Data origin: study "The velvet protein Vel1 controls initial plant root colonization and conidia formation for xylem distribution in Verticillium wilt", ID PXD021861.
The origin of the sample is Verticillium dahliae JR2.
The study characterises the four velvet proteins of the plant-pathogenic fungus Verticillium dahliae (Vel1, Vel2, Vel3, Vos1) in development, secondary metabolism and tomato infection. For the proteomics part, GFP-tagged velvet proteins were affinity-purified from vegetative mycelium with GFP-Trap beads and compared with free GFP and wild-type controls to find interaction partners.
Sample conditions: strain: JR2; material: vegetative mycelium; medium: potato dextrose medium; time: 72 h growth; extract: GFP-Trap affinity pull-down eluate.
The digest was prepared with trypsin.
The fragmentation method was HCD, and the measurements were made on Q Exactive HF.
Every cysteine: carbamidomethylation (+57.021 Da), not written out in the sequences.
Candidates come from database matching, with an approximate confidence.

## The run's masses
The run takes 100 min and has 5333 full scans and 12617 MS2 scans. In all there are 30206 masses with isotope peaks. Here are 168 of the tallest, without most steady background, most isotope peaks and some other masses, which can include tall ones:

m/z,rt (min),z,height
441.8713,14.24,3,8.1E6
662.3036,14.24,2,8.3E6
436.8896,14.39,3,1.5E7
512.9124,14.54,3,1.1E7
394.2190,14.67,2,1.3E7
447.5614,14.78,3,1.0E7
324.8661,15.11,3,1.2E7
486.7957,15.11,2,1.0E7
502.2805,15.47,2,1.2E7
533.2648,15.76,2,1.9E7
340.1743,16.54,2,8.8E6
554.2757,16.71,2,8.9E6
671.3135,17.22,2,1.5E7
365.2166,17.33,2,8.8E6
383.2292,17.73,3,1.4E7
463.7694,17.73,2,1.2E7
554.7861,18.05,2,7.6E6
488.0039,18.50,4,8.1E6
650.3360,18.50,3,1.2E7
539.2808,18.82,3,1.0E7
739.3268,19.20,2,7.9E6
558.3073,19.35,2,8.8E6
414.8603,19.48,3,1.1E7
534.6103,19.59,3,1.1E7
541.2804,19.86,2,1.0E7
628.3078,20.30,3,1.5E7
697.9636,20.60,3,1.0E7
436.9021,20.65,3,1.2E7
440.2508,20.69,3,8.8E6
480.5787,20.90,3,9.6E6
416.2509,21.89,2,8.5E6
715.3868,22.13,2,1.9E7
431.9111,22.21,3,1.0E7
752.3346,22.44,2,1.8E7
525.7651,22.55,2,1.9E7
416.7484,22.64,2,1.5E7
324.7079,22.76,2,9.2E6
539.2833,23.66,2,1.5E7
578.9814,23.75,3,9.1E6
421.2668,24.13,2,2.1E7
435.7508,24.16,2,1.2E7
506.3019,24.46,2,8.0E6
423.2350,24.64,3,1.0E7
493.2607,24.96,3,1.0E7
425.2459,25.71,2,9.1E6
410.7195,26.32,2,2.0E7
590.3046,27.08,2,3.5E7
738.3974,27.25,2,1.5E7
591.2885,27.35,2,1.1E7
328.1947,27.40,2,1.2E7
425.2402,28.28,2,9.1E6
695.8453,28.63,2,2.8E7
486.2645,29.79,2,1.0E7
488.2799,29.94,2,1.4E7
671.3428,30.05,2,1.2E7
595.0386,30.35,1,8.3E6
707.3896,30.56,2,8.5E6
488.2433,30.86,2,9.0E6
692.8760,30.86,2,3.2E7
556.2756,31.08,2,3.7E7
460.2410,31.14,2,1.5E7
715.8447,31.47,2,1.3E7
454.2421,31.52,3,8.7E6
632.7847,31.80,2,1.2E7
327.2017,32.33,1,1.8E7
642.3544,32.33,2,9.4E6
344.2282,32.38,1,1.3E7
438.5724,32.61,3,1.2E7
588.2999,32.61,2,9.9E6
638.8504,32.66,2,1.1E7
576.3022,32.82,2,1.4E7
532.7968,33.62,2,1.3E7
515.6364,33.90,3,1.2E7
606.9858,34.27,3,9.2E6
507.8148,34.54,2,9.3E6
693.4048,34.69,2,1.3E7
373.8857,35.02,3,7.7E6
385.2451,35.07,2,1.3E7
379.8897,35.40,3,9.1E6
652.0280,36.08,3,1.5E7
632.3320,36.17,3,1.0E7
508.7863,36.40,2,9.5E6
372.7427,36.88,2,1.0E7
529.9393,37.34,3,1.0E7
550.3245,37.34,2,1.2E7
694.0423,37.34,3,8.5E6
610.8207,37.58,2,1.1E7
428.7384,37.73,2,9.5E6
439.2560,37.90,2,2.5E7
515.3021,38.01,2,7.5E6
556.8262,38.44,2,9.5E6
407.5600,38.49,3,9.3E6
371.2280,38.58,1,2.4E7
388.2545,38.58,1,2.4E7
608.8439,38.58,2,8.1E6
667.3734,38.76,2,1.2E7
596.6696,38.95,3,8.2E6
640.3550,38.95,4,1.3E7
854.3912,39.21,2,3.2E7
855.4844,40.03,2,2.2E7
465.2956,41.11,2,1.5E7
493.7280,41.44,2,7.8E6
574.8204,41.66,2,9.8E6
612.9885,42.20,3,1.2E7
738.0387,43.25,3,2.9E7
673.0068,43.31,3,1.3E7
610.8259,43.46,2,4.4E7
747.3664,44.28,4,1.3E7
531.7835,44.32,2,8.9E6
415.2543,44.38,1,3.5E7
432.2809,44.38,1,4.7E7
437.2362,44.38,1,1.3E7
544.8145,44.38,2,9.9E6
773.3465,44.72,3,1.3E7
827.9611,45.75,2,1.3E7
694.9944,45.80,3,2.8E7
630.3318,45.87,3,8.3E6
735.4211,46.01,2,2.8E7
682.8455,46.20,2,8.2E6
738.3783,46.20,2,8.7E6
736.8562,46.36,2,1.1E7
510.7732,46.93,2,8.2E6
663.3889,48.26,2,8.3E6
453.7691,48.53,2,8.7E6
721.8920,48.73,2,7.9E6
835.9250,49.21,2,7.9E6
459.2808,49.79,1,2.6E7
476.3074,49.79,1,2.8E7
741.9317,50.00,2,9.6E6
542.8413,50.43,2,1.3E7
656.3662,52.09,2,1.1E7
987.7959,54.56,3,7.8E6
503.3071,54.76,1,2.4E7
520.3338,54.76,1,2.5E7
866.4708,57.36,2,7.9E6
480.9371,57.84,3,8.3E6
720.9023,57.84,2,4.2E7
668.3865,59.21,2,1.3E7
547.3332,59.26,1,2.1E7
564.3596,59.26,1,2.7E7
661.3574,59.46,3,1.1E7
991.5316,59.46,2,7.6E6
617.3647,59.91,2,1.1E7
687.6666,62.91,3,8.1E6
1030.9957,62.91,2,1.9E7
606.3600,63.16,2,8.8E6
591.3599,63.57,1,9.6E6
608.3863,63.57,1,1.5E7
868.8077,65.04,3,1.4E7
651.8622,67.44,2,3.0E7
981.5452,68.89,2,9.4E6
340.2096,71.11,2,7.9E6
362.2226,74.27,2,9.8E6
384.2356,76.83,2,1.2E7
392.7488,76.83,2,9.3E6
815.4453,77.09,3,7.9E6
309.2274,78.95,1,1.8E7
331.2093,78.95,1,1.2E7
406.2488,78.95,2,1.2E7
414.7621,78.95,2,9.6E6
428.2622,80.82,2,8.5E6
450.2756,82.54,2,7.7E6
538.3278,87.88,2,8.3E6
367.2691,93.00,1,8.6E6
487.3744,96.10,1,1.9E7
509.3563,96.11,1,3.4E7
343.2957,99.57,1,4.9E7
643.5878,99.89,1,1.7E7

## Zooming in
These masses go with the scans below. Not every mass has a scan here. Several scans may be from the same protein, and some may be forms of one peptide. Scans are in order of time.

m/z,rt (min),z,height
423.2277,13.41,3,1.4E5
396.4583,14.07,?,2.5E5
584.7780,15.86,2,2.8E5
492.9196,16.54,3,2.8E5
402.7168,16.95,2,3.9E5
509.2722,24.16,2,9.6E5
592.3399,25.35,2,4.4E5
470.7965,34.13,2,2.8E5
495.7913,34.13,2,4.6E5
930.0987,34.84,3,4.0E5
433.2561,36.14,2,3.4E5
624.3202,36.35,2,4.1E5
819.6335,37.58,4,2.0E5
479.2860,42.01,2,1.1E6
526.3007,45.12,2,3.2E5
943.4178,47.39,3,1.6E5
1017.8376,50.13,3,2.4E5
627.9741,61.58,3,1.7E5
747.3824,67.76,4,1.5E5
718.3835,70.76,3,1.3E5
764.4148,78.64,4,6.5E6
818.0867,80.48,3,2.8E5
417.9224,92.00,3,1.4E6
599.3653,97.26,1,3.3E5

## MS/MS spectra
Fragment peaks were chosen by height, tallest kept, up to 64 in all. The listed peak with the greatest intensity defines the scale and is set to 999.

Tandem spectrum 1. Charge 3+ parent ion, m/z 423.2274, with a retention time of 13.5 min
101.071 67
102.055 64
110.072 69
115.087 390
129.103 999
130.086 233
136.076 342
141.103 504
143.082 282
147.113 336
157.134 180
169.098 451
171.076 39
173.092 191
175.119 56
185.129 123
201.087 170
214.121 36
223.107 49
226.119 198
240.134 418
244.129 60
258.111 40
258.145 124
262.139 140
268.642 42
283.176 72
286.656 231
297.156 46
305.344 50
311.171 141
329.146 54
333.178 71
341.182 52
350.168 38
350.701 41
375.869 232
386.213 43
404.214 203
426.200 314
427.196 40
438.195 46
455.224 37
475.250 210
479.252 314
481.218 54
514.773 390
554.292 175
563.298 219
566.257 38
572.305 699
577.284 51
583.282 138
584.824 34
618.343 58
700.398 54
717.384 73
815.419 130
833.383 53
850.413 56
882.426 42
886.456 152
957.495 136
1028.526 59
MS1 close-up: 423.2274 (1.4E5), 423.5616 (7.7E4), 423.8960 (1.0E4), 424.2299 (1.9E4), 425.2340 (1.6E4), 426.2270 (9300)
ID: AAPAAADKPAAADK
Posterior probability: 99%
Source protein: Histone H1 (BJF96_g6954, A0AA44WDV5)
Assigned peaks:
101.071 67 n/a
102.055 64 n/a
110.072 69 n/a
115.087 390 a2
129.103 999 y1-H2O
130.086 233 y1-NH3
136.076 342 n/a
141.103 504 int. AP-CO
143.082 282 b2
147.113 336 y1
157.134 180 n/a
169.098 451 int. AP
171.076 39 n/a
173.092 191 n/a
175.119 56 n/a
185.129 123 n/a
201.087 170 n/a
214.121 36 int. AAA
223.107 49 n/a
226.119 198 n/a
240.134 418 b3
244.129 60 y2-H2O
258.111 40 n/a
258.145 124 n/a
262.139 140 y2
268.642 42 n/a
283.176 72 a4
286.656 231 y6++
297.156 46 n/a
305.344 50 n/a
311.171 141 b4
329.146 54 int. AAAD
333.178 71 y3
341.182 52 int. DKP
350.168 38 n/a
350.701 41 y7++
375.869 232 y12+++
386.213 43 n/a
404.214 203 y4
426.200 314 int. PAAAD
427.196 40 n/a
438.195 46 n/a
455.224 37 n/a
475.250 210 y5
479.252 314 y10++
481.218 54 n/a
514.773 390 y11++
554.292 175 y6-H2O
563.298 219 y12++
566.257 38 n/a
572.305 699 y6
577.284 51 n/a
583.282 138 n/a
584.824 34 n/a
618.343 58 n/a
700.398 54 y7
717.384 73 n/a
815.419 130 y8
833.383 53 n/a
850.413 56 n/a
882.426 42 n/a
886.456 152 y9
957.495 136 y10
1028.526 59 y11

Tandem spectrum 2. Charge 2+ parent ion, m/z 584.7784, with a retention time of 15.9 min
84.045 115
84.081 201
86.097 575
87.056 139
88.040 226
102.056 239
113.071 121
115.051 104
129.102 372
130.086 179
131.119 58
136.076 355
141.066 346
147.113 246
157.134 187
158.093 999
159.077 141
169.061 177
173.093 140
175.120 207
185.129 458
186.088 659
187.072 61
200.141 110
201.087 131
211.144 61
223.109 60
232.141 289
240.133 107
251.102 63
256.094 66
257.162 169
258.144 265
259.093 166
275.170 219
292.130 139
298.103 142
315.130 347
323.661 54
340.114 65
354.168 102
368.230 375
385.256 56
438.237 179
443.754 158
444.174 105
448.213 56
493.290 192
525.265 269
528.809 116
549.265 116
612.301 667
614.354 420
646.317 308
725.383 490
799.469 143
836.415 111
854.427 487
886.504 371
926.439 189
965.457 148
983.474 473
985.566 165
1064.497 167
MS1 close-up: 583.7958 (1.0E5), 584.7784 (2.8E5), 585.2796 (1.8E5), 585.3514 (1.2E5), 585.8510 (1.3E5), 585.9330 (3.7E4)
ID: NAEELSSYQK
Posterior probability: 99%
Source protein: Proteasome subunit alpha type (VDGE_08391, A0A444RNK4)
Assigned peaks:
84.045 115 Imm-E-H2O
84.081 201 Imm-K-NH3
86.097 575 Imm-L/I
87.056 139 a1
88.040 226 n/a
102.056 239 Imm-E
113.071 121 n/a
115.051 104 n/a
129.102 372 y1-H2O
130.086 179 y1-NH3
131.119 58 n/a
136.076 355 Imm-Y
141.066 346 n/a
147.113 246 y1
157.134 187 n/a
158.093 999 a2
159.077 141 n/a
169.061 177 b2-NH3
173.093 140 int. AE-CO
175.120 207 n/a
185.129 458 n/a
186.088 659 b2
187.072 61 n/a
200.141 110 n/a
201.087 131 int. AE
211.144 61 n/a
223.109 60 int. SY-CO
232.141 289 n/a
240.133 107 n/a
251.102 63 int. SY
256.094 66 n/a
257.162 169 y2-H2O
258.144 265 y2-NH3
259.093 166 int. EE
275.170 219 y2
292.130 139 int. YQ
298.103 142 b3-NH3
315.130 347 b3
323.661 54 n/a
340.114 65 n/a
354.168 102 n/a
368.230 375 n/a
385.256 56 n/a
438.237 179 y3
443.754 158 n/a
444.174 105 b4
448.213 56 n/a
493.290 192 n/a
525.265 269 y4
528.809 116 n/a
549.265 116 n/a
612.301 667 y5
614.354 420 n/a
646.317 308 n/a
725.383 490 y6
799.469 143 n/a
836.415 111 y7-H2O
854.427 487 y7
886.504 371 n/a
926.439 189 n/a
965.457 148 y8-H2O
983.474 473 y8
985.566 165 n/a
1064.497 167 n/a

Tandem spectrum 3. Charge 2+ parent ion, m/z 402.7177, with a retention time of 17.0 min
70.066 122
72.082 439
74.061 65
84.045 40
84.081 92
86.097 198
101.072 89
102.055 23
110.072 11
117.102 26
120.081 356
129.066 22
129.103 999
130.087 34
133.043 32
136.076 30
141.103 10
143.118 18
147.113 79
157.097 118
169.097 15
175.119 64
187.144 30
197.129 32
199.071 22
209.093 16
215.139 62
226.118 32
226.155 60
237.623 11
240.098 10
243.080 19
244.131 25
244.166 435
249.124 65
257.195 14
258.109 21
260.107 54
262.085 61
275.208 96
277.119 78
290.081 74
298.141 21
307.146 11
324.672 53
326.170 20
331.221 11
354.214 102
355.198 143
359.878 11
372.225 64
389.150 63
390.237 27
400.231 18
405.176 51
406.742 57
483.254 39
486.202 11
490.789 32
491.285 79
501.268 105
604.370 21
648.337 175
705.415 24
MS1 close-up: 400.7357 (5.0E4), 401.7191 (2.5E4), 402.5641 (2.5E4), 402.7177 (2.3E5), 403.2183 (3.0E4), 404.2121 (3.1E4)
ID: GVFEQPK
Posterior probability: 99%
Source protein: Histone H1 (BJF96_g6954, A0AA44WDV5)
Assigned peaks:
70.066 122 Imm-P
72.082 439 Imm-V
74.061 65 n/a
84.045 40 Imm-E-H2O
84.081 92 Imm-K-NH3
86.097 198 n/a
101.072 89 Imm-Q
102.055 23 Imm-E
110.072 11 n/a
117.102 26 n/a
120.081 356 Imm-F
129.066 22 n/a
129.103 999 a2
130.087 34 y1-NH3
133.043 32 n/a
136.076 30 n/a
141.103 10 n/a
143.118 18 n/a
147.113 79 y1
157.097 118 b2
169.097 15 n/a
175.119 64 n/a
187.144 30 n/a
197.129 32 n/a
199.071 22 n/a
209.093 16 n/a
215.139 62 n/a
226.118 32 int. QP
226.155 60 y2-H2O
237.623 11 n/a
240.098 10 int. EQ-H2O
243.080 19 n/a
244.131 25 n/a
244.166 435 y2
249.124 65 int. FE-CO
257.195 14 n/a
258.109 21 int. EQ
260.107 54 n/a
262.085 61 n/a
275.208 96 n/a
277.119 78 int. FE
290.081 74 n/a
298.141 21 n/a
307.146 11 n/a
324.672 53 y5++
326.170 20 n/a
331.221 11 n/a
354.214 102 y3-H2O
355.198 143 y3-NH3
359.878 11 n/a
372.225 64 y3
389.150 63 n/a
390.237 27 n/a
400.231 18 n/a
405.176 51 int. FEQ
406.742 57 n/a
483.254 39 y4-H2O
486.202 11 n/a
490.789 32 n/a
491.285 79 n/a
501.268 105 y4
604.370 21 n/a
648.337 175 y5
705.415 24 n/a

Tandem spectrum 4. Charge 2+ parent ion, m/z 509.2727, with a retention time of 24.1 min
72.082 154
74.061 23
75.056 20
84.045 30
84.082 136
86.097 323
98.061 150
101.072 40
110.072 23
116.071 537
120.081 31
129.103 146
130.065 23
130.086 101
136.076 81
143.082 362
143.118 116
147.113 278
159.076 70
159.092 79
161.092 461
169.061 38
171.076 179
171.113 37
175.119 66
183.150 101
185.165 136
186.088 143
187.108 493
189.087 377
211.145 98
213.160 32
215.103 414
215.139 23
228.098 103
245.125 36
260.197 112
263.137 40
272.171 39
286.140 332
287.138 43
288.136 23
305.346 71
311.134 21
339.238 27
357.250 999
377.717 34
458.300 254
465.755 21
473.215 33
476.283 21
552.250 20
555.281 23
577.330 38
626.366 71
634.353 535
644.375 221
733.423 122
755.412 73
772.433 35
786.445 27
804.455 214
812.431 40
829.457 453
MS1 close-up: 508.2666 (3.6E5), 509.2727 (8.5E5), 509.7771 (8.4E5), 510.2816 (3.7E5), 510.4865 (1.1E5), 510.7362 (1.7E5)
ID: STGQWTPLK
Posterior probability: 99%
Source protein: Branched-chain-amino-acid aminotransferase (BJF96_g6365, A0A444RRT8)
Assigned peaks:
72.082 154 n/a
74.061 23 Imm-T
75.056 20 n/a
84.045 30 Imm-Q-NH3
84.082 136 Imm-K-NH3
86.097 323 Imm-L/I
98.061 150 n/a
101.072 40 Imm-Q
110.072 23 n/a
116.071 537 n/a
120.081 31 n/a
129.103 146 y1-H2O
130.065 23 n/a
130.086 101 y1-NH3
136.076 81 n/a
143.082 362 n/a
143.118 116 n/a
147.113 278 y1
159.076 70 int. TG
159.092 79 Imm-W
161.092 461 a2
169.061 38 n/a
171.076 179 b2-H2O
171.113 37 n/a
175.119 66 n/a
183.150 101 int. PL-CO
185.165 136 n/a
186.088 143 int. GQ
187.108 493 n/a
189.087 377 b2
211.145 98 int. PL
213.160 32 n/a
215.103 414 n/a
215.139 23 n/a
228.098 103 b3-H2O
245.125 36 n/a
260.197 112 y2
263.137 40 n/a
272.171 39 n/a
286.140 332 n/a
287.138 43 int. TGQ
288.136 23 int. WT
305.346 71 n/a
311.134 21 n/a
339.238 27 y3-H2O
357.250 999 y3
377.717 34 y6-H2O++
458.300 254 y4
465.755 21 y8++
473.215 33 int. TGQW
476.283 21 n/a
552.250 20 n/a
555.281 23 n/a
577.330 38 n/a
626.366 71 y5-H2O
634.353 535 n/a
644.375 221 y5
733.423 122 n/a
755.412 73 y6-NH3
772.433 35 y6
786.445 27 n/a
804.455 214 n/a
812.431 40 y7-NH3
829.457 453 y7

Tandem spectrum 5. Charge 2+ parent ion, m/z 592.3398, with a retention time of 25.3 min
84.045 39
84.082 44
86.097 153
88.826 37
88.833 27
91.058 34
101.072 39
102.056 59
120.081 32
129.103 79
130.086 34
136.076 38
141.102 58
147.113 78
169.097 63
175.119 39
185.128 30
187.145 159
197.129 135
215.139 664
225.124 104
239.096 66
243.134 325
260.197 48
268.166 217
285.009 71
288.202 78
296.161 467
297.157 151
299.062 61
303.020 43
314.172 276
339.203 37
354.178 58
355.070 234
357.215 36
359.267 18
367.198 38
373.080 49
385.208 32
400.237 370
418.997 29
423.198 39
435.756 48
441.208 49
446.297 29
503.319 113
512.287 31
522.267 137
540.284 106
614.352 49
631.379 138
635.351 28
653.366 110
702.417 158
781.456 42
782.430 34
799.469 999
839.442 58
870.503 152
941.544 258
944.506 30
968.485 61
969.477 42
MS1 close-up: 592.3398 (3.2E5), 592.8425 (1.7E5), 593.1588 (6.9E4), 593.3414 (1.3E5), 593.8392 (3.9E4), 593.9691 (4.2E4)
ID: ELAAPAQGSVLK
Posterior probability: 99%
Source protein: Malate dehydrogenase (BJF96_g5212, A0A366NI16)
Assigned peaks:
84.045 39 Imm-E-H2O
84.082 44 Imm-K-NH3
86.097 153 Imm-L/I
88.826 37 n/a
88.833 27 n/a
91.058 34 n/a
101.072 39 Imm-Q
102.056 59 a1
120.081 32 n/a
129.103 79 y1-H2O
130.086 34 y1-NH3
136.076 38 n/a
141.102 58 int. AP-CO
147.113 78 y1
169.097 63 int. AP
175.119 39 n/a
185.128 30 int. LA
187.145 159 n/a
197.129 135 n/a
215.139 664 a2
225.124 104 b2-H2O
239.096 66 n/a
243.134 325 b2
260.197 48 y2
268.166 217 n/a
285.009 71 n/a
288.202 78 n/a
296.161 467 b3-H2O
297.157 151 int. PAQ
299.062 61 n/a
303.020 43 n/a
314.172 276 b3
339.203 37 n/a
354.178 58 int. PAQG
355.070 234 n/a
357.215 36 a4
359.267 18 y3
367.198 38 b4-H2O
373.080 49 n/a
385.208 32 b4
400.237 370 y8++
418.997 29 n/a
423.198 39 n/a
435.756 48 y9++
441.208 49 int. PAQGS
446.297 29 y4
503.319 113 y5
512.287 31 n/a
522.267 137 n/a
540.284 106 n/a
614.352 49 y6-NH3
631.379 138 y6
635.351 28 n/a
653.366 110 n/a
702.417 158 y7
781.456 42 y8-H2O
782.430 34 n/a
799.469 999 y8
839.442 58 n/a
870.503 152 y9
941.544 258 y10
944.506 30 n/a
968.485 61 n/a
969.477 42 n/a

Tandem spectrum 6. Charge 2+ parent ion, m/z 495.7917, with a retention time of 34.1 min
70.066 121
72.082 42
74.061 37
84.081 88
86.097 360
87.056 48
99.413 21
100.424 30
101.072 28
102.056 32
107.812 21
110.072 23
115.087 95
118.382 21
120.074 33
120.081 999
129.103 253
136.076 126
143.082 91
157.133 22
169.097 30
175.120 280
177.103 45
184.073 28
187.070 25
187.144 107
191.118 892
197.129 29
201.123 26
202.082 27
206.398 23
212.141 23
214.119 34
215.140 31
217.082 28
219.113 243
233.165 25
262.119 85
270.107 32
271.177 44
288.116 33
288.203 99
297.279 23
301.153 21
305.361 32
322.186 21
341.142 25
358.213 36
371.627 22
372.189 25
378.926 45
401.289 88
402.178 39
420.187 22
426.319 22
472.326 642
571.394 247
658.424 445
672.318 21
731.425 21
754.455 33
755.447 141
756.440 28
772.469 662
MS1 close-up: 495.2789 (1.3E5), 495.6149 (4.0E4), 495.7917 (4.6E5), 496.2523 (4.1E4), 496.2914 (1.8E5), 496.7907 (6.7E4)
ID: AFNSVALIR
Posterior probability: 99%
Source protein: FAD-binding PCMH-type domain-containing protein (BJF96_g5079, A0AA44WII7)
Assigned peaks:
70.066 121 n/a
72.082 42 Imm-V
74.061 37 n/a
84.081 88 n/a
86.097 360 Imm-L/I
87.056 48 Imm-N
99.413 21 n/a
100.424 30 n/a
101.072 28 n/a
102.056 32 n/a
107.812 21 n/a
110.072 23 n/a
115.087 95 n/a
118.382 21 n/a
120.074 33 n/a
120.081 999 Imm-F
129.103 253 n/a
136.076 126 n/a
143.082 91 n/a
157.133 22 n/a
169.097 30 n/a
175.120 280 y1
177.103 45 n/a
184.073 28 int. NS-H2O
187.070 25 n/a
187.144 107 n/a
191.118 892 a2
197.129 29 n/a
201.123 26 n/a
202.082 27 int. NS
206.398 23 n/a
212.141 23 n/a
214.119 34 n/a
215.140 31 n/a
217.082 28 n/a
219.113 243 b2
233.165 25 n/a
262.119 85 int. FN
270.107 32 n/a
271.177 44 y2-NH3
288.116 33 n/a
288.203 99 y2
297.279 23 n/a
301.153 21 int. NSV
305.361 32 n/a
322.186 21 n/a
341.142 25 n/a
358.213 36 n/a
371.627 22 n/a
372.189 25 int. NSVA
378.926 45 n/a
401.289 88 y3
402.178 39 b4-H2O
420.187 22 b4
426.319 22 n/a
472.326 642 y4
571.394 247 y5
658.424 445 y6
672.318 21 n/a
731.425 21 n/a
754.455 33 y7-H2O
755.447 141 y7-NH3
756.440 28 n/a
772.469 662 y7

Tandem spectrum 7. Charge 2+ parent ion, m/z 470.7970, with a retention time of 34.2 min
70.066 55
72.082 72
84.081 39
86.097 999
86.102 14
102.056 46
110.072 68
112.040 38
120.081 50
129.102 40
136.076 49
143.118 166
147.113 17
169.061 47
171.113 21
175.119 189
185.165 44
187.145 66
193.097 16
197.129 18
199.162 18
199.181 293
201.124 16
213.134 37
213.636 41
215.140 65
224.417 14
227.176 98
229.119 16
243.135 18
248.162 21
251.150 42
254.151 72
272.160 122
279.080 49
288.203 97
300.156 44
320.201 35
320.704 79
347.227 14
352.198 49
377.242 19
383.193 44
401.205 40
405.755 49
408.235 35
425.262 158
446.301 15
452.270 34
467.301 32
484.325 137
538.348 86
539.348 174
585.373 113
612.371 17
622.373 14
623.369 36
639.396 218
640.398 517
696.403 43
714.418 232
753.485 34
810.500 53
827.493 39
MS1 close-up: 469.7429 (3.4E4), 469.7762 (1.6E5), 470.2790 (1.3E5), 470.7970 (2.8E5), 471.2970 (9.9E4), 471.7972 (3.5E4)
ID: LLETPVLR
Posterior probability: 99%
Source protein: Phospho-2-dehydro-3-deoxyheptonate aldolase (BJF96_g862, A0AA45AQY7)
Assigned peaks:
70.066 55 Imm-P
72.082 72 Imm-V
84.081 39 n/a
86.097 999 Imm-L/I
86.102 14 n/a
102.056 46 Imm-E
110.072 68 n/a
112.040 38 n/a
120.081 50 n/a
129.102 40 n/a
136.076 49 n/a
143.118 166 n/a
147.113 17 n/a
169.061 47 n/a
171.113 21 n/a
175.119 189 y1
185.165 44 n/a
187.145 66 n/a
193.097 16 n/a
197.129 18 int. PV
199.162 18 n/a
199.181 293 a2
201.124 16 n/a
213.134 37 n/a
213.636 41 n/a
215.140 65 int. LE-CO
224.417 14 n/a
227.176 98 b2
229.119 16 n/a
243.135 18 int. LE
248.162 21 n/a
251.150 42 n/a
254.151 72 n/a
272.160 122 n/a
279.080 49 n/a
288.203 97 y2
300.156 44 n/a
320.201 35 n/a
320.704 79 n/a
347.227 14 n/a
352.198 49 n/a
377.242 19 n/a
383.193 44 n/a
401.205 40 n/a
405.755 49 n/a
408.235 35 n/a
425.262 158 n/a
446.301 15 n/a
452.270 34 n/a
467.301 32 y4-NH3
484.325 137 y4
538.348 86 n/a
539.348 174 n/a
585.373 113 y5
612.371 17 n/a
622.373 14 n/a
623.369 36 n/a
639.396 218 n/a
640.398 517 n/a
696.403 43 y6-H2O
714.418 232 y6
753.485 34 n/a
810.500 53 n/a
827.493 39 y7

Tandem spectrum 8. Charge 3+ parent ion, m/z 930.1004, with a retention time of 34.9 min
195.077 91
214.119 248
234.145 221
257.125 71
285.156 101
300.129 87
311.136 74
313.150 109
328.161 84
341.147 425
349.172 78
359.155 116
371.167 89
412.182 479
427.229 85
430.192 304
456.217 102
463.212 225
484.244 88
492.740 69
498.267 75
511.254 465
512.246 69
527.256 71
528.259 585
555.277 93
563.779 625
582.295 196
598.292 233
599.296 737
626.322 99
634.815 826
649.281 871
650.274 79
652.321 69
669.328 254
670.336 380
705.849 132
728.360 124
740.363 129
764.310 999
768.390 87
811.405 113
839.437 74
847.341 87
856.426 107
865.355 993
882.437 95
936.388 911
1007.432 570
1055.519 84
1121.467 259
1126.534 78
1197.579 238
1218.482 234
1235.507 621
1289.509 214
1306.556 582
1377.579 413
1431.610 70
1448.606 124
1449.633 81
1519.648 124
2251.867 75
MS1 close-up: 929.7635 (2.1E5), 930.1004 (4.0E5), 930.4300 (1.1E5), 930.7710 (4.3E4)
ID: ETGAAVAQQQAAAAAAAANNAATN(deam)GENDSK as its M+1 isotope
Posterior probability: 90%
Source protein: Septin-type G domain-containing protein (BJF96_g4810, A0A2J8DL80)
Assigned peaks:
195.077 91 n/a
214.119 248 int. AAA
234.145 221 y2
257.125 71 int. QQ
285.156 101 int. AAAA
300.129 87 int. ANN
311.136 74 n/a
313.150 109 n/a
328.161 84 int. AQQ
341.147 425 b4-H2O
349.172 78 y3
359.155 116 b4
371.167 89 int. AANN
412.182 479 b5-H2O
427.229 85 int. VAQQ
430.192 304 b5
456.217 102 int. AQQQ
463.212 225 y4
484.244 88 n/a
492.740 69 n/a
498.267 75 n/a
511.254 465 b6-H2O
512.246 69 n/a
527.256 71 n/a
528.259 585 n/a
555.277 93 n/a
563.779 625 n/a
582.295 196 b7-H2O
598.292 233 n/a
599.296 737 n/a
626.322 99 n/a
634.815 826 n/a
649.281 871 y6
650.274 79 n/a
652.321 69 n/a
669.328 254 n/a
670.336 380 n/a
705.849 132 n/a
728.360 124 b8
740.363 129 n/a
764.310 999 y7
768.390 87 n/a
811.405 113 n/a
839.437 74 n/a
847.341 87 y8-H2O
856.426 107 b9
865.355 993 y8
882.437 95 n/a
936.388 911 y9
1007.432 570 y10
1055.519 84 b11
1121.467 259 y11
1126.534 78 b12
1197.579 238 b13
1218.482 234 y12-NH3
1235.507 621 y12
1289.509 214 y13-NH3
1306.556 582 y13
1377.579 413 y14
1431.610 70 y15-NH3
1448.606 124 y15
1449.633 81 n/a
1519.648 124 y16
2251.867 75 n/a

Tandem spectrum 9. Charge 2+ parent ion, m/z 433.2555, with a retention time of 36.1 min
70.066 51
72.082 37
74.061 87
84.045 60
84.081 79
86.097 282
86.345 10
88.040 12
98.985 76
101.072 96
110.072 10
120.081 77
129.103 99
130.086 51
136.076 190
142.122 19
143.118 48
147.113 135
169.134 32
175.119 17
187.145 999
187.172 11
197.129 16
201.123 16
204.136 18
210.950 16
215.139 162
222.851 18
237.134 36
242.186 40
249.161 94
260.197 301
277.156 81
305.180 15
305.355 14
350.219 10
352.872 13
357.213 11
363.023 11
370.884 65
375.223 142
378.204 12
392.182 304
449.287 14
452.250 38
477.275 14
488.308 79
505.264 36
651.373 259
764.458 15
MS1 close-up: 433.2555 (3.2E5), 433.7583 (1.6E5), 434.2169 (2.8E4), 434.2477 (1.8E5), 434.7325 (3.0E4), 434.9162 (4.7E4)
ID: TLYLDLK
Posterior probability: 99%
Source protein: FAD-binding PCMH-type domain-containing protein (BJF96_g5079, A0AA44WII7)
Assigned peaks:
70.066 51 n/a
72.082 37 n/a
74.061 87 a1
84.045 60 n/a
84.081 79 Imm-K-NH3
86.097 282 Imm-L/I
86.345 10 n/a
88.040 12 Imm-D
98.985 76 n/a
101.072 96 n/a
110.072 10 n/a
120.081 77 n/a
129.103 99 y1-H2O
130.086 51 y1-NH3
136.076 190 Imm-Y
142.122 19 n/a
143.118 48 n/a
147.113 135 y1
169.134 32 n/a
175.119 17 n/a
187.145 999 a2
187.172 11 n/a
197.129 16 b2-H2O
201.123 16 n/a
204.136 18 n/a
210.950 16 n/a
215.139 162 b2
222.851 18 n/a
237.134 36 n/a
242.186 40 y2-H2O
249.161 94 int. LY-CO
260.197 301 y2
277.156 81 int. LY
305.180 15 n/a
305.355 14 n/a
350.219 10 n/a
352.872 13 n/a
357.213 11 y3-H2O
363.023 11 n/a
370.884 65 n/a
375.223 142 y3
378.204 12 b3
392.182 304 int. YLD
449.287 14 n/a
452.250 38 n/a
477.275 14 n/a
488.308 79 y4
505.264 36 int. LYLD
651.373 259 y5
764.458 15 y6

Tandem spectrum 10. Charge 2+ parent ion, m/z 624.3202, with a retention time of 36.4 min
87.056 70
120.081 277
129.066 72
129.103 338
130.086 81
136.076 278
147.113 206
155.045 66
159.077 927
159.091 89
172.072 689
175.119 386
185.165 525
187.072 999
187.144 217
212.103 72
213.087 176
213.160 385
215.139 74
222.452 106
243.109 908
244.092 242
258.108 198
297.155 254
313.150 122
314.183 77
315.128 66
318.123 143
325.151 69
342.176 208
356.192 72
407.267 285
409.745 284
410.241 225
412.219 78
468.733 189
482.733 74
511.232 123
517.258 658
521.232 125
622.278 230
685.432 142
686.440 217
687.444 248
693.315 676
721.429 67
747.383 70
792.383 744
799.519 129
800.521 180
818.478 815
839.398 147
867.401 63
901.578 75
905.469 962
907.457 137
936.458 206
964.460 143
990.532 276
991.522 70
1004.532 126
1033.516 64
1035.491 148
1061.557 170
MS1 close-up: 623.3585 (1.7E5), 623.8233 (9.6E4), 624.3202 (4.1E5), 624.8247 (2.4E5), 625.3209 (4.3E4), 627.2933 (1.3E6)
ID: DAAGDPNTVFLK
Posterior probability: 95%
Source protein: N-acetyltransferase domain-containing protein (BJF96_g5427, A0A2J8FJE8)
Assigned peaks:
87.056 70 Imm-N
120.081 277 Imm-F
129.066 72 n/a
129.103 338 y1-H2O
130.086 81 y1-NH3
136.076 278 n/a
147.113 206 y1
155.045 66 n/a
159.077 927 a2
159.091 89 n/a
172.072 689 n/a
175.119 386 n/a
185.165 525 n/a
187.072 999 b2
187.144 217 n/a
212.103 72 n/a
213.087 176 n/a
213.160 385 n/a
215.139 74 n/a
222.452 106 n/a
243.109 908 n/a
244.092 242 int. AGD
258.108 198 b3
297.155 254 n/a
313.150 122 int. PNT
314.183 77 n/a
315.128 66 b4
318.123 143 n/a
325.151 69 n/a
342.176 208 n/a
356.192 72 n/a
407.267 285 y3
409.745 284 y7++
410.241 225 n/a
412.219 78 int. PNTV
468.733 189 n/a
482.733 74 n/a
511.232 123 n/a
517.258 658 n/a
521.232 125 n/a
622.278 230 n/a
685.432 142 n/a
686.440 217 n/a
687.444 248 n/a
693.315 676 n/a
721.429 67 y6
747.383 70 n/a
792.383 744 n/a
799.519 129 n/a
800.521 180 n/a
818.478 815 y7
839.398 147 n/a
867.401 63 n/a
901.578 75 n/a
905.469 962 n/a
907.457 137 n/a
936.458 206 n/a
964.460 143 n/a
990.532 276 y9
991.522 70 n/a
1004.532 126 n/a
1033.516 64 n/a
1035.491 148 n/a
1061.557 170 y10
Another precursor seems to contribute: GNAVLVATWCR [z=2] - 172.072 is b2, 175.119 is y1, 243.109 is b3, 342.176 is b4, 521.232 is y3, 622.278 is y4, 693.315 is y5, 792.383 is y6, 905.469 is y7, 1004.532 is y8

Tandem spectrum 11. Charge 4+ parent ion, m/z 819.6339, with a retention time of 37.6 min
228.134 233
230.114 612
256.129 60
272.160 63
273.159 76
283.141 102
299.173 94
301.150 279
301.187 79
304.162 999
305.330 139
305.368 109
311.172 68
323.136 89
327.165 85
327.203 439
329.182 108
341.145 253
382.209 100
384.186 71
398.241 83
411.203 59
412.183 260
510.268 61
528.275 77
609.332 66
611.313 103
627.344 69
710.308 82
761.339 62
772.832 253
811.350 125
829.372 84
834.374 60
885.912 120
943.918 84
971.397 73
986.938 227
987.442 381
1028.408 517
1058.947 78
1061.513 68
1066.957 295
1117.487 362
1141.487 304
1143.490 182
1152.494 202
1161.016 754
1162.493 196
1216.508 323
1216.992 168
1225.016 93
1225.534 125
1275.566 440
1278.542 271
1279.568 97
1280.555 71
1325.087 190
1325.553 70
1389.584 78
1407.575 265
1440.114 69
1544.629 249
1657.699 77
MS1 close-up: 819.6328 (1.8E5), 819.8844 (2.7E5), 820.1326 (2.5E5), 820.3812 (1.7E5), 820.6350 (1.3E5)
ID: VVQATGAVTQSTCSDILHEHLGTCGSFDER
Posterior probability: 98%
Source protein: T-complex protein 1 subunit eta (BJF96_g4969, A0A2J8DBN1)
Assigned peaks:
228.134 233 int. VQ
230.114 612 int. TQ
256.129 60 n/a
272.160 63 int. AVT
273.159 76 n/a
283.141 102 int. QAT-H2O
299.173 94 int. VQA
301.150 279 int. QAT
301.187 79 n/a
304.162 999 y2
305.330 139 n/a
305.368 109 n/a
311.172 68 int. VTQ-H2O
323.136 89 n/a
327.165 85 n/a
327.203 439 b3
329.182 108 int. VTQ
341.145 253 n/a
382.209 100 n/a
384.186 71 n/a
398.241 83 b4
411.203 59 n/a
412.183 260 n/a
510.268 61 n/a
528.275 77 n/a
609.332 66 b7-H2O
611.313 103 n/a
627.344 69 b7
710.308 82 y6
761.339 62 n/a
772.832 253 y13++
811.350 125 n/a
829.372 84 y14++
834.374 60 n/a
885.912 120 y15++
943.918 84 n/a
971.397 73 y8
986.938 227 y17++
987.442 381 y17++ isotope
1028.408 517 y9
1058.947 78 n/a
1061.513 68 n/a
1066.957 295 y18++
1117.487 362 y19++
1141.487 304 y10
1143.490 182 n/a
1152.494 202 y20-NH3++
1161.016 754 y20++
1162.493 196 n/a
1216.508 323 y21-NH3++
1216.992 168 n/a
1225.016 93 y21++
1225.534 125 n/a
1275.566 440 y22++
1278.542 271 y11
1279.568 97 n/a
1280.555 71 n/a
1325.087 190 y23++
1325.553 70 n/a
1389.584 78 y12-H2O
1407.575 265 y12
1440.114 69 n/a
1544.629 249 y13
1657.699 77 n/a

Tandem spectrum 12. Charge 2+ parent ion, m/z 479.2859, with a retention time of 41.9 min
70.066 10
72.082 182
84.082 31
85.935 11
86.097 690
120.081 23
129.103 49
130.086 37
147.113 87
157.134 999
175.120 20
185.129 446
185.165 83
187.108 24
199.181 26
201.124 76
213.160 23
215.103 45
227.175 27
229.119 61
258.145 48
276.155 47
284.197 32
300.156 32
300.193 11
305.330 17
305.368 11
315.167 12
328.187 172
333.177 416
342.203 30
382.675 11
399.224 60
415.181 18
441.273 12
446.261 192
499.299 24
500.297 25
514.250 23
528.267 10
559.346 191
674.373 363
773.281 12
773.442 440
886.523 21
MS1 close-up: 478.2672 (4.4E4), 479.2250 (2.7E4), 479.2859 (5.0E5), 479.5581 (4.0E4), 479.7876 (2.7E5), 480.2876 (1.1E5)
ID: ALVDLIGEK
Posterior probability: 99%
Source protein: Proteasome subunit alpha type (VDGE_08391, A0A444RNK4)
Assigned peaks:
70.066 10 n/a
72.082 182 Imm-V
84.082 31 Imm-K-NH3
85.935 11 n/a
86.097 690 Imm-L/I
120.081 23 n/a
129.103 49 y1-H2O
130.086 37 y1-NH3
147.113 87 y1
157.134 999 a2
175.120 20 n/a
185.129 446 b2
185.165 83 int. LV-CO
187.108 24 int. VD-CO
199.181 26 int. LI-CO
201.124 76 int. DL-CO
213.160 23 int. LV
215.103 45 int. VD
227.175 27 int. LI
229.119 61 int. DL
258.145 48 y2-H2O
276.155 47 y2
284.197 32 b3
300.156 32 int. IGE
300.193 11 n/a
305.330 17 n/a
305.368 11 n/a
315.167 12 y3-H2O
328.187 172 int. LVD
333.177 416 y3
342.203 30 int. DLI
382.675 11 n/a
399.224 60 b4
415.181 18 n/a
441.273 12 int. LVDL
446.261 192 y4
499.299 24 n/a
500.297 25 n/a
514.250 23 n/a
528.267 10 n/a
559.346 191 y5
674.373 363 y6
773.281 12 n/a
773.442 440 y7
886.523 21 y8

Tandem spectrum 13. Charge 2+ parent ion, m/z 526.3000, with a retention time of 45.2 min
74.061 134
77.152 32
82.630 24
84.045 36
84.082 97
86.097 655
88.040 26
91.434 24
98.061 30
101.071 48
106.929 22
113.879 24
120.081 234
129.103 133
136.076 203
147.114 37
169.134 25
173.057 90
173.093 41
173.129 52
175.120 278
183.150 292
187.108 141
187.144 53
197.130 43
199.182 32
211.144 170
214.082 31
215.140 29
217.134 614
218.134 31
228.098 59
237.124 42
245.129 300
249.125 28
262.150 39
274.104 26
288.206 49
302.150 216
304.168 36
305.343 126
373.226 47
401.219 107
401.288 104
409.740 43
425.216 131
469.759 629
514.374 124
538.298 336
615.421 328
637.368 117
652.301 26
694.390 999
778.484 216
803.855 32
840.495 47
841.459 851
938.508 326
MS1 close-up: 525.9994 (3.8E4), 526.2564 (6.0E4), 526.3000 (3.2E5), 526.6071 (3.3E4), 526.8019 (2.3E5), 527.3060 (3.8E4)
ID: IPFGVLYSR
Posterior probability: 99%
Source protein: 1,3-beta-glucan synthase (BJF96_g9038, A0A2J8BSD3)
Assigned peaks:
74.061 134 n/a
77.152 32 n/a
82.630 24 n/a
84.045 36 n/a
84.082 97 n/a
86.097 655 Imm-L/I
88.040 26 n/a
91.434 24 n/a
98.061 30 n/a
101.071 48 n/a
106.929 22 n/a
113.879 24 n/a
120.081 234 Imm-F
129.103 133 n/a
136.076 203 Imm-Y
147.114 37 n/a
169.134 25 n/a
173.057 90 n/a
173.093 41 n/a
173.129 52 n/a
175.120 278 y1
183.150 292 a2
187.108 141 n/a
187.144 53 n/a
197.130 43 n/a
199.182 32 n/a
211.144 170 b2
214.082 31 n/a
215.140 29 n/a
217.134 614 int. PF-CO
218.134 31 n/a
228.098 59 n/a
237.124 42 n/a
245.129 300 int. PF
249.125 28 n/a
262.150 39 y2
274.104 26 n/a
288.206 49 n/a
302.150 216 int. PFG
304.168 36 int. FGV
305.343 126 n/a
373.226 47 n/a
401.219 107 int. PFGV
401.288 104 n/a
409.740 43 n/a
425.216 131 y3
469.759 629 y8++
514.374 124 n/a
538.298 336 y4
615.421 328 n/a
637.368 117 y5
652.301 26 n/a
694.390 999 y6
778.484 216 n/a
803.855 32 n/a
840.495 47 n/a
841.459 851 y7
938.508 326 y8

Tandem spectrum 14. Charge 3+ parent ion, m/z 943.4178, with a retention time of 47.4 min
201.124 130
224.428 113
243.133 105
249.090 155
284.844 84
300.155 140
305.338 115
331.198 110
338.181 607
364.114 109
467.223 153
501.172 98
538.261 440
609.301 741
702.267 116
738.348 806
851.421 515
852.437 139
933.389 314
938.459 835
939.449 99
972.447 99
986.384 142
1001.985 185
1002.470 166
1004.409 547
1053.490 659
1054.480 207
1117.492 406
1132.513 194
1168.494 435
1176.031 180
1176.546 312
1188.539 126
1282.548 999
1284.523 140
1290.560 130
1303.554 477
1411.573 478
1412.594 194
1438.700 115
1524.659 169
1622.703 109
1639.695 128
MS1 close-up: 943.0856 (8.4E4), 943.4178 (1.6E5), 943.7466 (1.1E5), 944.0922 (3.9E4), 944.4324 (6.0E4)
ID: SKDQTEDEALADLENDDSLEAAEYR as its M+1 isotope
Posterior probability: 99%
Source protein: 1,3-beta-glucan synthase (BJF96_g9038, A0A2J8BSD3)
Assigned peaks:
201.124 130 int. SL
224.428 113 n/a
243.133 105 int. LE
249.090 155 n/a
284.844 84 n/a
300.155 140 int. LAD
305.338 115 n/a
331.198 110 n/a
338.181 607 y2
364.114 109 n/a
467.223 153 y3
501.172 98 n/a
538.261 440 y4
609.301 741 y5
702.267 116 n/a
738.348 806 y6
851.421 515 y7
852.437 139 n/a
933.389 314 b8
938.459 835 y8
939.449 99 n/a
972.447 99 n/a
986.384 142 b9-H2O
1001.985 185 n/a
1002.470 166 n/a
1004.409 547 b9
1053.490 659 y9
1054.480 207 n/a
1117.492 406 b10
1132.513 194 n/a
1168.494 435 y10
1176.031 180 y21-H2O++
1176.546 312 n/a
1188.539 126 b11
1282.548 999 y11
1284.523 140 n/a
1290.560 130 n/a
1303.554 477 b12
1411.573 478 y12
1412.594 194 n/a
1438.700 115 n/a
1524.659 169 y13
1622.703 109 y14-NH3
1639.695 128 y14

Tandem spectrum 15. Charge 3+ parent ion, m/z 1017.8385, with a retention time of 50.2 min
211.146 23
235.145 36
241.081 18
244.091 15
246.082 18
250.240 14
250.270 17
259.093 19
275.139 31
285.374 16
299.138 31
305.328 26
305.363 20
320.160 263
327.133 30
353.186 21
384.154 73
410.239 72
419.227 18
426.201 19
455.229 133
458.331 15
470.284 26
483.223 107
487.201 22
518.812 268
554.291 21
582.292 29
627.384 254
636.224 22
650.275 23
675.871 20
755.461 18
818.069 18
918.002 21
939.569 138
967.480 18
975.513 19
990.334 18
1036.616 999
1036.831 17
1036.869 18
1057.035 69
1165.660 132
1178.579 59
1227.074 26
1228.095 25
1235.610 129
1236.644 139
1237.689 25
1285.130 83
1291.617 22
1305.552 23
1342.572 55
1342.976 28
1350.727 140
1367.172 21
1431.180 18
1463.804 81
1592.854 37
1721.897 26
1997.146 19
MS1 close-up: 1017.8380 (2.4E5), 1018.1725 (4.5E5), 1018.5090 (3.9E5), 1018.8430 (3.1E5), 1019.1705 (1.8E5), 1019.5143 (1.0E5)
ID: VGYYVNNEYDLEELNAEPPSKPIIER
Posterior probability: 99%
Source protein: Anti-silencing function protein 1 (BJF96_g6965, A0A2J8FAI9)
Assigned peaks:
211.146 23 n/a
235.145 36 n/a
241.081 18 int. EE-H2O
244.091 15 int. NE
246.082 18 n/a
250.240 14 n/a
250.270 17 n/a
259.093 19 int. EE
275.139 31 n/a
285.374 16 n/a
299.138 31 int. YY-CO
305.328 26 n/a
305.363 20 n/a
320.160 263 b3
327.133 30 int. YY
353.186 21 n/a
384.154 73 int. GYY
410.239 72 int. PPSK
419.227 18 n/a
426.201 19 int. YYV
455.229 133 a4
458.331 15 n/a
470.284 26 y8++
483.223 107 b4
487.201 22 int. DLEE
518.812 268 y9++
554.291 21 n/a
582.292 29 b5
627.384 254 y5
636.224 22 n/a
650.275 23 n/a
675.871 20 y12++
755.461 18 n/a
818.069 18 n/a
918.002 21 y16++
939.569 138 y8
967.480 18 n/a
975.513 19 y17++
990.334 18 n/a
1036.616 999 y9
1036.831 17 n/a
1036.869 18 n/a
1057.035 69 y18++
1165.660 132 y10
1178.579 59 y20++
1227.074 26 y21-NH3++
1228.095 25 n/a
1235.610 129 y21++
1236.644 139 n/a
1237.689 25 n/a
1285.130 83 y22++
1291.617 22 n/a
1305.552 23 n/a
1342.572 55 n/a
1342.976 28 n/a
1350.727 140 y12
1367.172 21 n/a
1431.180 18 n/a
1463.804 81 y13
1592.854 37 y14
1721.897 26 y15
1997.146 19 n/a

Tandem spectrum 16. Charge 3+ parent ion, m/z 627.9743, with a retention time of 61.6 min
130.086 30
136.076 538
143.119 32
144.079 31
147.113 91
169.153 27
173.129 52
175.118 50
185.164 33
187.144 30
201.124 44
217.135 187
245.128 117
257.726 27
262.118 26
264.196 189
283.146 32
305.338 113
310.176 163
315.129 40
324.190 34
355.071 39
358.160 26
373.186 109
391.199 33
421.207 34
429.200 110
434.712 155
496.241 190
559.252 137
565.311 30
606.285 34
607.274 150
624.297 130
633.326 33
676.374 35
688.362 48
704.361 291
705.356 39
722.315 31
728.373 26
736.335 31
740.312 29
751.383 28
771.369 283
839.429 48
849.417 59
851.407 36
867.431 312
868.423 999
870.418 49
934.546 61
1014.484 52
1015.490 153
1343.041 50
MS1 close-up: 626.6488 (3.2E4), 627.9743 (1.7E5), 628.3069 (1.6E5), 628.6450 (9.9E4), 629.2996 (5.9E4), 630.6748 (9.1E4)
ID: KFDLEAYFPFQGEYK
Posterior probability: 99%
Source protein: serine--tRNA ligase (BJF96_g4712, A0A2J8DV40)
Assigned peaks:
130.086 30 y1-NH3
136.076 538 Imm-Y
143.119 32 n/a
144.079 31 n/a
147.113 91 y1
169.153 27 n/a
173.129 52 n/a
175.118 50 n/a
185.164 33 n/a
187.144 30 n/a
201.124 44 n/a
217.135 187 int. FP-CO
245.128 117 int. FP
257.726 27 n/a
262.118 26 n/a
264.196 189 n/a
283.146 32 n/a
305.338 113 n/a
310.176 163 y2
315.129 40 int. QGE
324.190 34 n/a
355.071 39 n/a
358.160 26 int. DLE
373.186 109 b3-H2O
391.199 33 b3
421.207 34 y3-H2O
429.200 110 int. DLEA
434.712 155 y7++
496.241 190 y4
559.252 137 int. PFQGE
565.311 30 n/a
606.285 34 y5-H2O
607.274 150 y5-NH3
624.297 130 y5
633.326 33 b5
676.374 35 n/a
688.362 48 n/a
704.361 291 b6
705.356 39 n/a
722.315 31 int. PFQGEY
728.373 26 n/a
736.335 31 n/a
740.312 29 n/a
751.383 28 n/a
771.369 283 y6
839.429 48 a7
849.417 59 b7-H2O
851.407 36 y7-NH3
867.431 312 b7
868.423 999 y7
870.418 49 n/a
934.546 61 n/a
1014.484 52 b8
1015.490 153 y8
1343.041 50 n/a

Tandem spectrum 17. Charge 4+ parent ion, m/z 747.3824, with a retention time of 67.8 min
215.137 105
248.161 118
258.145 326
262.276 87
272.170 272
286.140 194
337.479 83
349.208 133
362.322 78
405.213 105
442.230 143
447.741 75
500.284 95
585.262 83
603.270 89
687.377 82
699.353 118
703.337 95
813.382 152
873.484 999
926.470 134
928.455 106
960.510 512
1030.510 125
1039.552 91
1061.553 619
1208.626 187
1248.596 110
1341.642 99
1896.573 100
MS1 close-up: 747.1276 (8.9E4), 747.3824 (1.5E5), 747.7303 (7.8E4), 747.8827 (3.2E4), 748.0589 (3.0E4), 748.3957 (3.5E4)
ID: no peptide assigned

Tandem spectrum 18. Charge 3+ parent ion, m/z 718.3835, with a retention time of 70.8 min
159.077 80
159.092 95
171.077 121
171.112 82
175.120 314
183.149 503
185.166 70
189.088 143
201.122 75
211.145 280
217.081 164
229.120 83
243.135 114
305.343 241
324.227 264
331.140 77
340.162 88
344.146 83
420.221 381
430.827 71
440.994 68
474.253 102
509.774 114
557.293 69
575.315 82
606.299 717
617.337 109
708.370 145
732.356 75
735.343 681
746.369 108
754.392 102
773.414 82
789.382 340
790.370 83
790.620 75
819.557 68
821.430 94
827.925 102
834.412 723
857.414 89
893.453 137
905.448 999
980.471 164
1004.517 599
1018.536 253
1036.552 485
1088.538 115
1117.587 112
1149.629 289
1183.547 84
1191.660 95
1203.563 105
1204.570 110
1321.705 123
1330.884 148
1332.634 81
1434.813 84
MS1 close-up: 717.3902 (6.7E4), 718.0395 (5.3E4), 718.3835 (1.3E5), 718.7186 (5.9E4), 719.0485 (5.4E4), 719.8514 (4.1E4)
ID: NPQPLTGLGSALVAVEWGSTR
Posterior probability: 99%
Source protein: Inositol-1-monophosphatase (BJF96_g3383, A0AA44WKM2)
Assigned peaks:
159.077 80 int. TG
159.092 95 Imm-W
171.077 121 int. ST-H2O
171.112 82 int. GL
175.120 314 y1
183.149 503 int. PL-CO
185.166 70 n/a
189.088 143 int. ST
201.122 75 int. VE-CO
211.145 280 int. PL
217.081 164 n/a
229.120 83 int. VE
243.135 114 n/a
305.343 241 n/a
324.227 264 n/a
331.140 77 int. WGS
340.162 88 b3
344.146 83 n/a
420.221 381 y4
430.827 71 n/a
440.994 68 n/a
474.253 102 n/a
509.774 114 n/a
557.293 69 n/a
575.315 82 n/a
606.299 717 y5
617.337 109 n/a
708.370 145 b7
732.356 75 n/a
735.343 681 y6
746.369 108 n/a
754.392 102 n/a
773.414 82 n/a
789.382 340 n/a
790.370 83 n/a
790.620 75 n/a
819.557 68 n/a
821.430 94 n/a
827.925 102 n/a
834.412 723 y7
857.414 89 n/a
893.453 137 n/a
905.448 999 y8
980.471 164 n/a
1004.517 599 y9
1018.536 253 b11-H2O
1036.552 485 b11
1088.538 115 n/a
1117.587 112 n/a
1149.629 289 b12
1183.547 84 n/a
1191.660 95 n/a
1203.563 105 n/a
1204.570 110 n/a
1321.705 123 n/a
1330.884 148 n/a
1332.634 81 n/a
1434.813 84 n/a

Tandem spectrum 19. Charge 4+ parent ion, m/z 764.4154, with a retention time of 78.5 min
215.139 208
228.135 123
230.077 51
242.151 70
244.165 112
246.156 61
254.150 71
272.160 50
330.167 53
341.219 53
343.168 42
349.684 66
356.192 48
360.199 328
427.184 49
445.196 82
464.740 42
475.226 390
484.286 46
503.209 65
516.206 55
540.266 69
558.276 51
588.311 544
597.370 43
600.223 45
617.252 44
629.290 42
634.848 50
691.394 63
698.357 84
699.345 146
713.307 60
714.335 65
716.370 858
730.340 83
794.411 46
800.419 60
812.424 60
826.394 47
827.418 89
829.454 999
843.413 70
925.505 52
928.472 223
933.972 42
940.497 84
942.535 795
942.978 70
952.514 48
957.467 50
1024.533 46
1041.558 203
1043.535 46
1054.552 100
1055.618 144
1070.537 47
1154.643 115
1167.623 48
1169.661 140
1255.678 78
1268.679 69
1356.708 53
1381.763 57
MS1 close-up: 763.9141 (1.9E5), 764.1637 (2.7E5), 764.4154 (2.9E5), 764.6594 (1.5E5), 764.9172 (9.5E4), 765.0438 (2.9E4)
ID: no confident match

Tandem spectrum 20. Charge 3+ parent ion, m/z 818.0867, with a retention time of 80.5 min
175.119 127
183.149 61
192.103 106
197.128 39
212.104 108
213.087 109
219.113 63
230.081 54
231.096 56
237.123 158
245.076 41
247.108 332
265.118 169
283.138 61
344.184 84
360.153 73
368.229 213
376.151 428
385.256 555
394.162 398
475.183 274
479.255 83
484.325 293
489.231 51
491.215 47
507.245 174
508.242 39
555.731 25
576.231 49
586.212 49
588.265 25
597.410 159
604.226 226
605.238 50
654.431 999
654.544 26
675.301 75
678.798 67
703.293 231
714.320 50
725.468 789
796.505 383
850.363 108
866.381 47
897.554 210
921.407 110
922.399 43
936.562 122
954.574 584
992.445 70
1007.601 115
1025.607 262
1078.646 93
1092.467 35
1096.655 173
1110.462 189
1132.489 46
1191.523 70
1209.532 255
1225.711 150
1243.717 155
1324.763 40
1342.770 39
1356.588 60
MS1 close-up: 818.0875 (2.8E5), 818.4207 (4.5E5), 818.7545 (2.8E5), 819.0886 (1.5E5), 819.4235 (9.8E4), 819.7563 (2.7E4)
ID: YTELPDFDEVFAAGTAAGLVPIR
Posterior probability: 99%
Source protein: Branched-chain-amino-acid aminotransferase (BJF96_g6365, A0A444RRT8)
Assigned peaks:
175.119 127 y1
183.149 61 n/a
192.103 106 n/a
197.128 39 int. VP
212.104 108 n/a
213.087 109 int. PD
219.113 63 int. FA
230.081 54 n/a
231.096 56 int. TE
237.123 158 a2
245.076 41 int. DE
247.108 332 b2-H2O
265.118 169 b2
283.138 61 n/a
344.184 84 int. TEL
360.153 73 int. PDF
368.229 213 y3-NH3
376.151 428 b3-H2O
385.256 555 y3
394.162 398 b3
475.183 274 int. PDFD
479.255 83 n/a
484.325 293 y4
489.231 51 b4-H2O
491.215 47 int. FDEV
507.245 174 b4
508.242 39 n/a
555.731 25 n/a
576.231 49 n/a
586.212 49 n/a
588.265 25 n/a
597.410 159 y5
604.226 226 int. PDFDE
605.238 50 n/a
654.431 999 y6
654.544 26 n/a
675.301 75 n/a
678.798 67 n/a
703.293 231 int. PDFDEV
714.320 50 n/a
725.468 789 y7
796.505 383 y8
850.363 108 n/a
866.381 47 n/a
897.554 210 y9
921.407 110 n/a
922.399 43 n/a
936.562 122 y10-H2O
954.574 584 y10
992.445 70 n/a
1007.601 115 y11-H2O
1025.607 262 y11
1078.646 93 y12-H2O
1092.467 35 n/a
1096.655 173 y12
1110.462 189 b9
1132.489 46 n/a
1191.523 70 b10-H2O
1209.532 255 b10
1225.711 150 y13-H2O
1243.717 155 y13
1324.763 40 y14-H2O
1342.770 39 n/a
1356.588 60 n/a

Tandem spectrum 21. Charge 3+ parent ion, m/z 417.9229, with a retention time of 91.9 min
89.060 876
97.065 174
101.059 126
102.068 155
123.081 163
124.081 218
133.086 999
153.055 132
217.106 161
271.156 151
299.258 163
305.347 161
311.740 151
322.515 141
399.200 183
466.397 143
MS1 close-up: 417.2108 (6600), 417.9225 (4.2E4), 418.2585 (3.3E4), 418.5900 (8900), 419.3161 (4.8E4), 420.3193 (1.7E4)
ID: no peptide assigned

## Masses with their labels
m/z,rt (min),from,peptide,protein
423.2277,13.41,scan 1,AAPAAADKPAAADK,Histone H1 (A0AA44WDV5)
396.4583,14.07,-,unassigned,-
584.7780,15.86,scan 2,NAEELSSYQK,Proteasome subunit alpha type (A0A444RNK4)
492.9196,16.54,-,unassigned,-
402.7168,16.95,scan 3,GVFEQPK,Histone H1 (A0AA44WDV5)
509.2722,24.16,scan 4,STGQWTPLK,Branched-chain-amino-acid aminotransferase (A0A444RRT8)
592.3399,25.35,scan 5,ELAAPAQGSVLK,Malate dehydrogenase (A0A366NI16)
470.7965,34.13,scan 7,LLETPVLR,Phospho-2-dehydro-3-deoxyheptonate aldolase (A0AA45AQY7)
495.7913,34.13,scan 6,AFNSVALIR,FAD-binding PCMH-type domain-containing protein (A0AA44WII7)
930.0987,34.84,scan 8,ETGAAVAQQQAAAAAAAANNAATN(deam)GENDSK as its M+1 isotope,Septin-type G domain-containing protein (A0A2J8DL80)
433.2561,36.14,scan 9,TLYLDLK,FAD-binding PCMH-type domain-containing protein (A0AA44WII7)
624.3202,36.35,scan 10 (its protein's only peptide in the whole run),DAAGDPNTVFLK,N-acetyltransferase domain-containing protein (A0A2J8FJE8) (rests on one peptide)
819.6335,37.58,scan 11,VVQATGAVTQSTCSDILHEHLGTCGSFDER,T-complex protein 1 subunit eta (A0A2J8DBN1)
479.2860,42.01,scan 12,ALVDLIGEK,Proteasome subunit alpha type (A0A444RNK4)
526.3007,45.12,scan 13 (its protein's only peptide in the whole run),IPFGVLYSR,"1,3-beta-glucan synthase (A0A2J8BSD3) (rests on one peptide)"
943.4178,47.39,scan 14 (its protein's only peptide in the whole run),SKDQTEDEALADLENDDSLEAAEYR as its M+1 isotope,"1,3-beta-glucan synthase (A0A2J8BSD3) (rests on one peptide)"
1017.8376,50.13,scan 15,VGYYVNNEYDLEELNAEPPSKPIIER,Anti-silencing function protein 1 (A0A2J8FAI9)
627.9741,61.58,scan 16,KFDLEAYFPFQGEYK,serine--tRNA ligase (A0A2J8DV40)
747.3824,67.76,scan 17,unassigned,-
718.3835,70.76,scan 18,NPQPLTGLGSALVAVEWGSTR,Inositol-1-monophosphatase (A0AA44WKM2)
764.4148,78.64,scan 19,unassigned,-
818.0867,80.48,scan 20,YTELPDFDEVFAAGTAAGLVPIR,Branched-chain-amino-acid aminotransferase (A0A444RRT8)
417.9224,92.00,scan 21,unassigned,-
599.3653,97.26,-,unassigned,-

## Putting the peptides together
- Scans 1 and 3: 2 peptides of Histone H1 (BJF96_g6954, A0AA44WDV5). These scans cover residues 73-79 and 164-177 of its 218 residues.
- Scans 2 and 12: 2 peptides of Proteasome subunit alpha type (VDGE_08391, A0A444RNK4). These scans cover residues 52-61 and 107-115 of its 273 residues.
- Scans 4 and 20: 2 peptides of Branched-chain-amino-acid aminotransferase (BJF96_g6365, A0A444RRT8). These scans cover residues 35-43 and 281-303 of its 391 residues.
- Scans 6 and 9: 2 peptides of FAD-binding PCMH-type domain-containing protein (BJF96_g5079, A0AA44WII7). These scans cover residues 81-96 of its 465 residues.
- Scans 13 and 14: 2 peptides of 1,3-beta-glucan synthase (BJF96_g9038, A0A2J8BSD3). These scans cover residues 318-342 and 1490-1498 of its 1953 residues.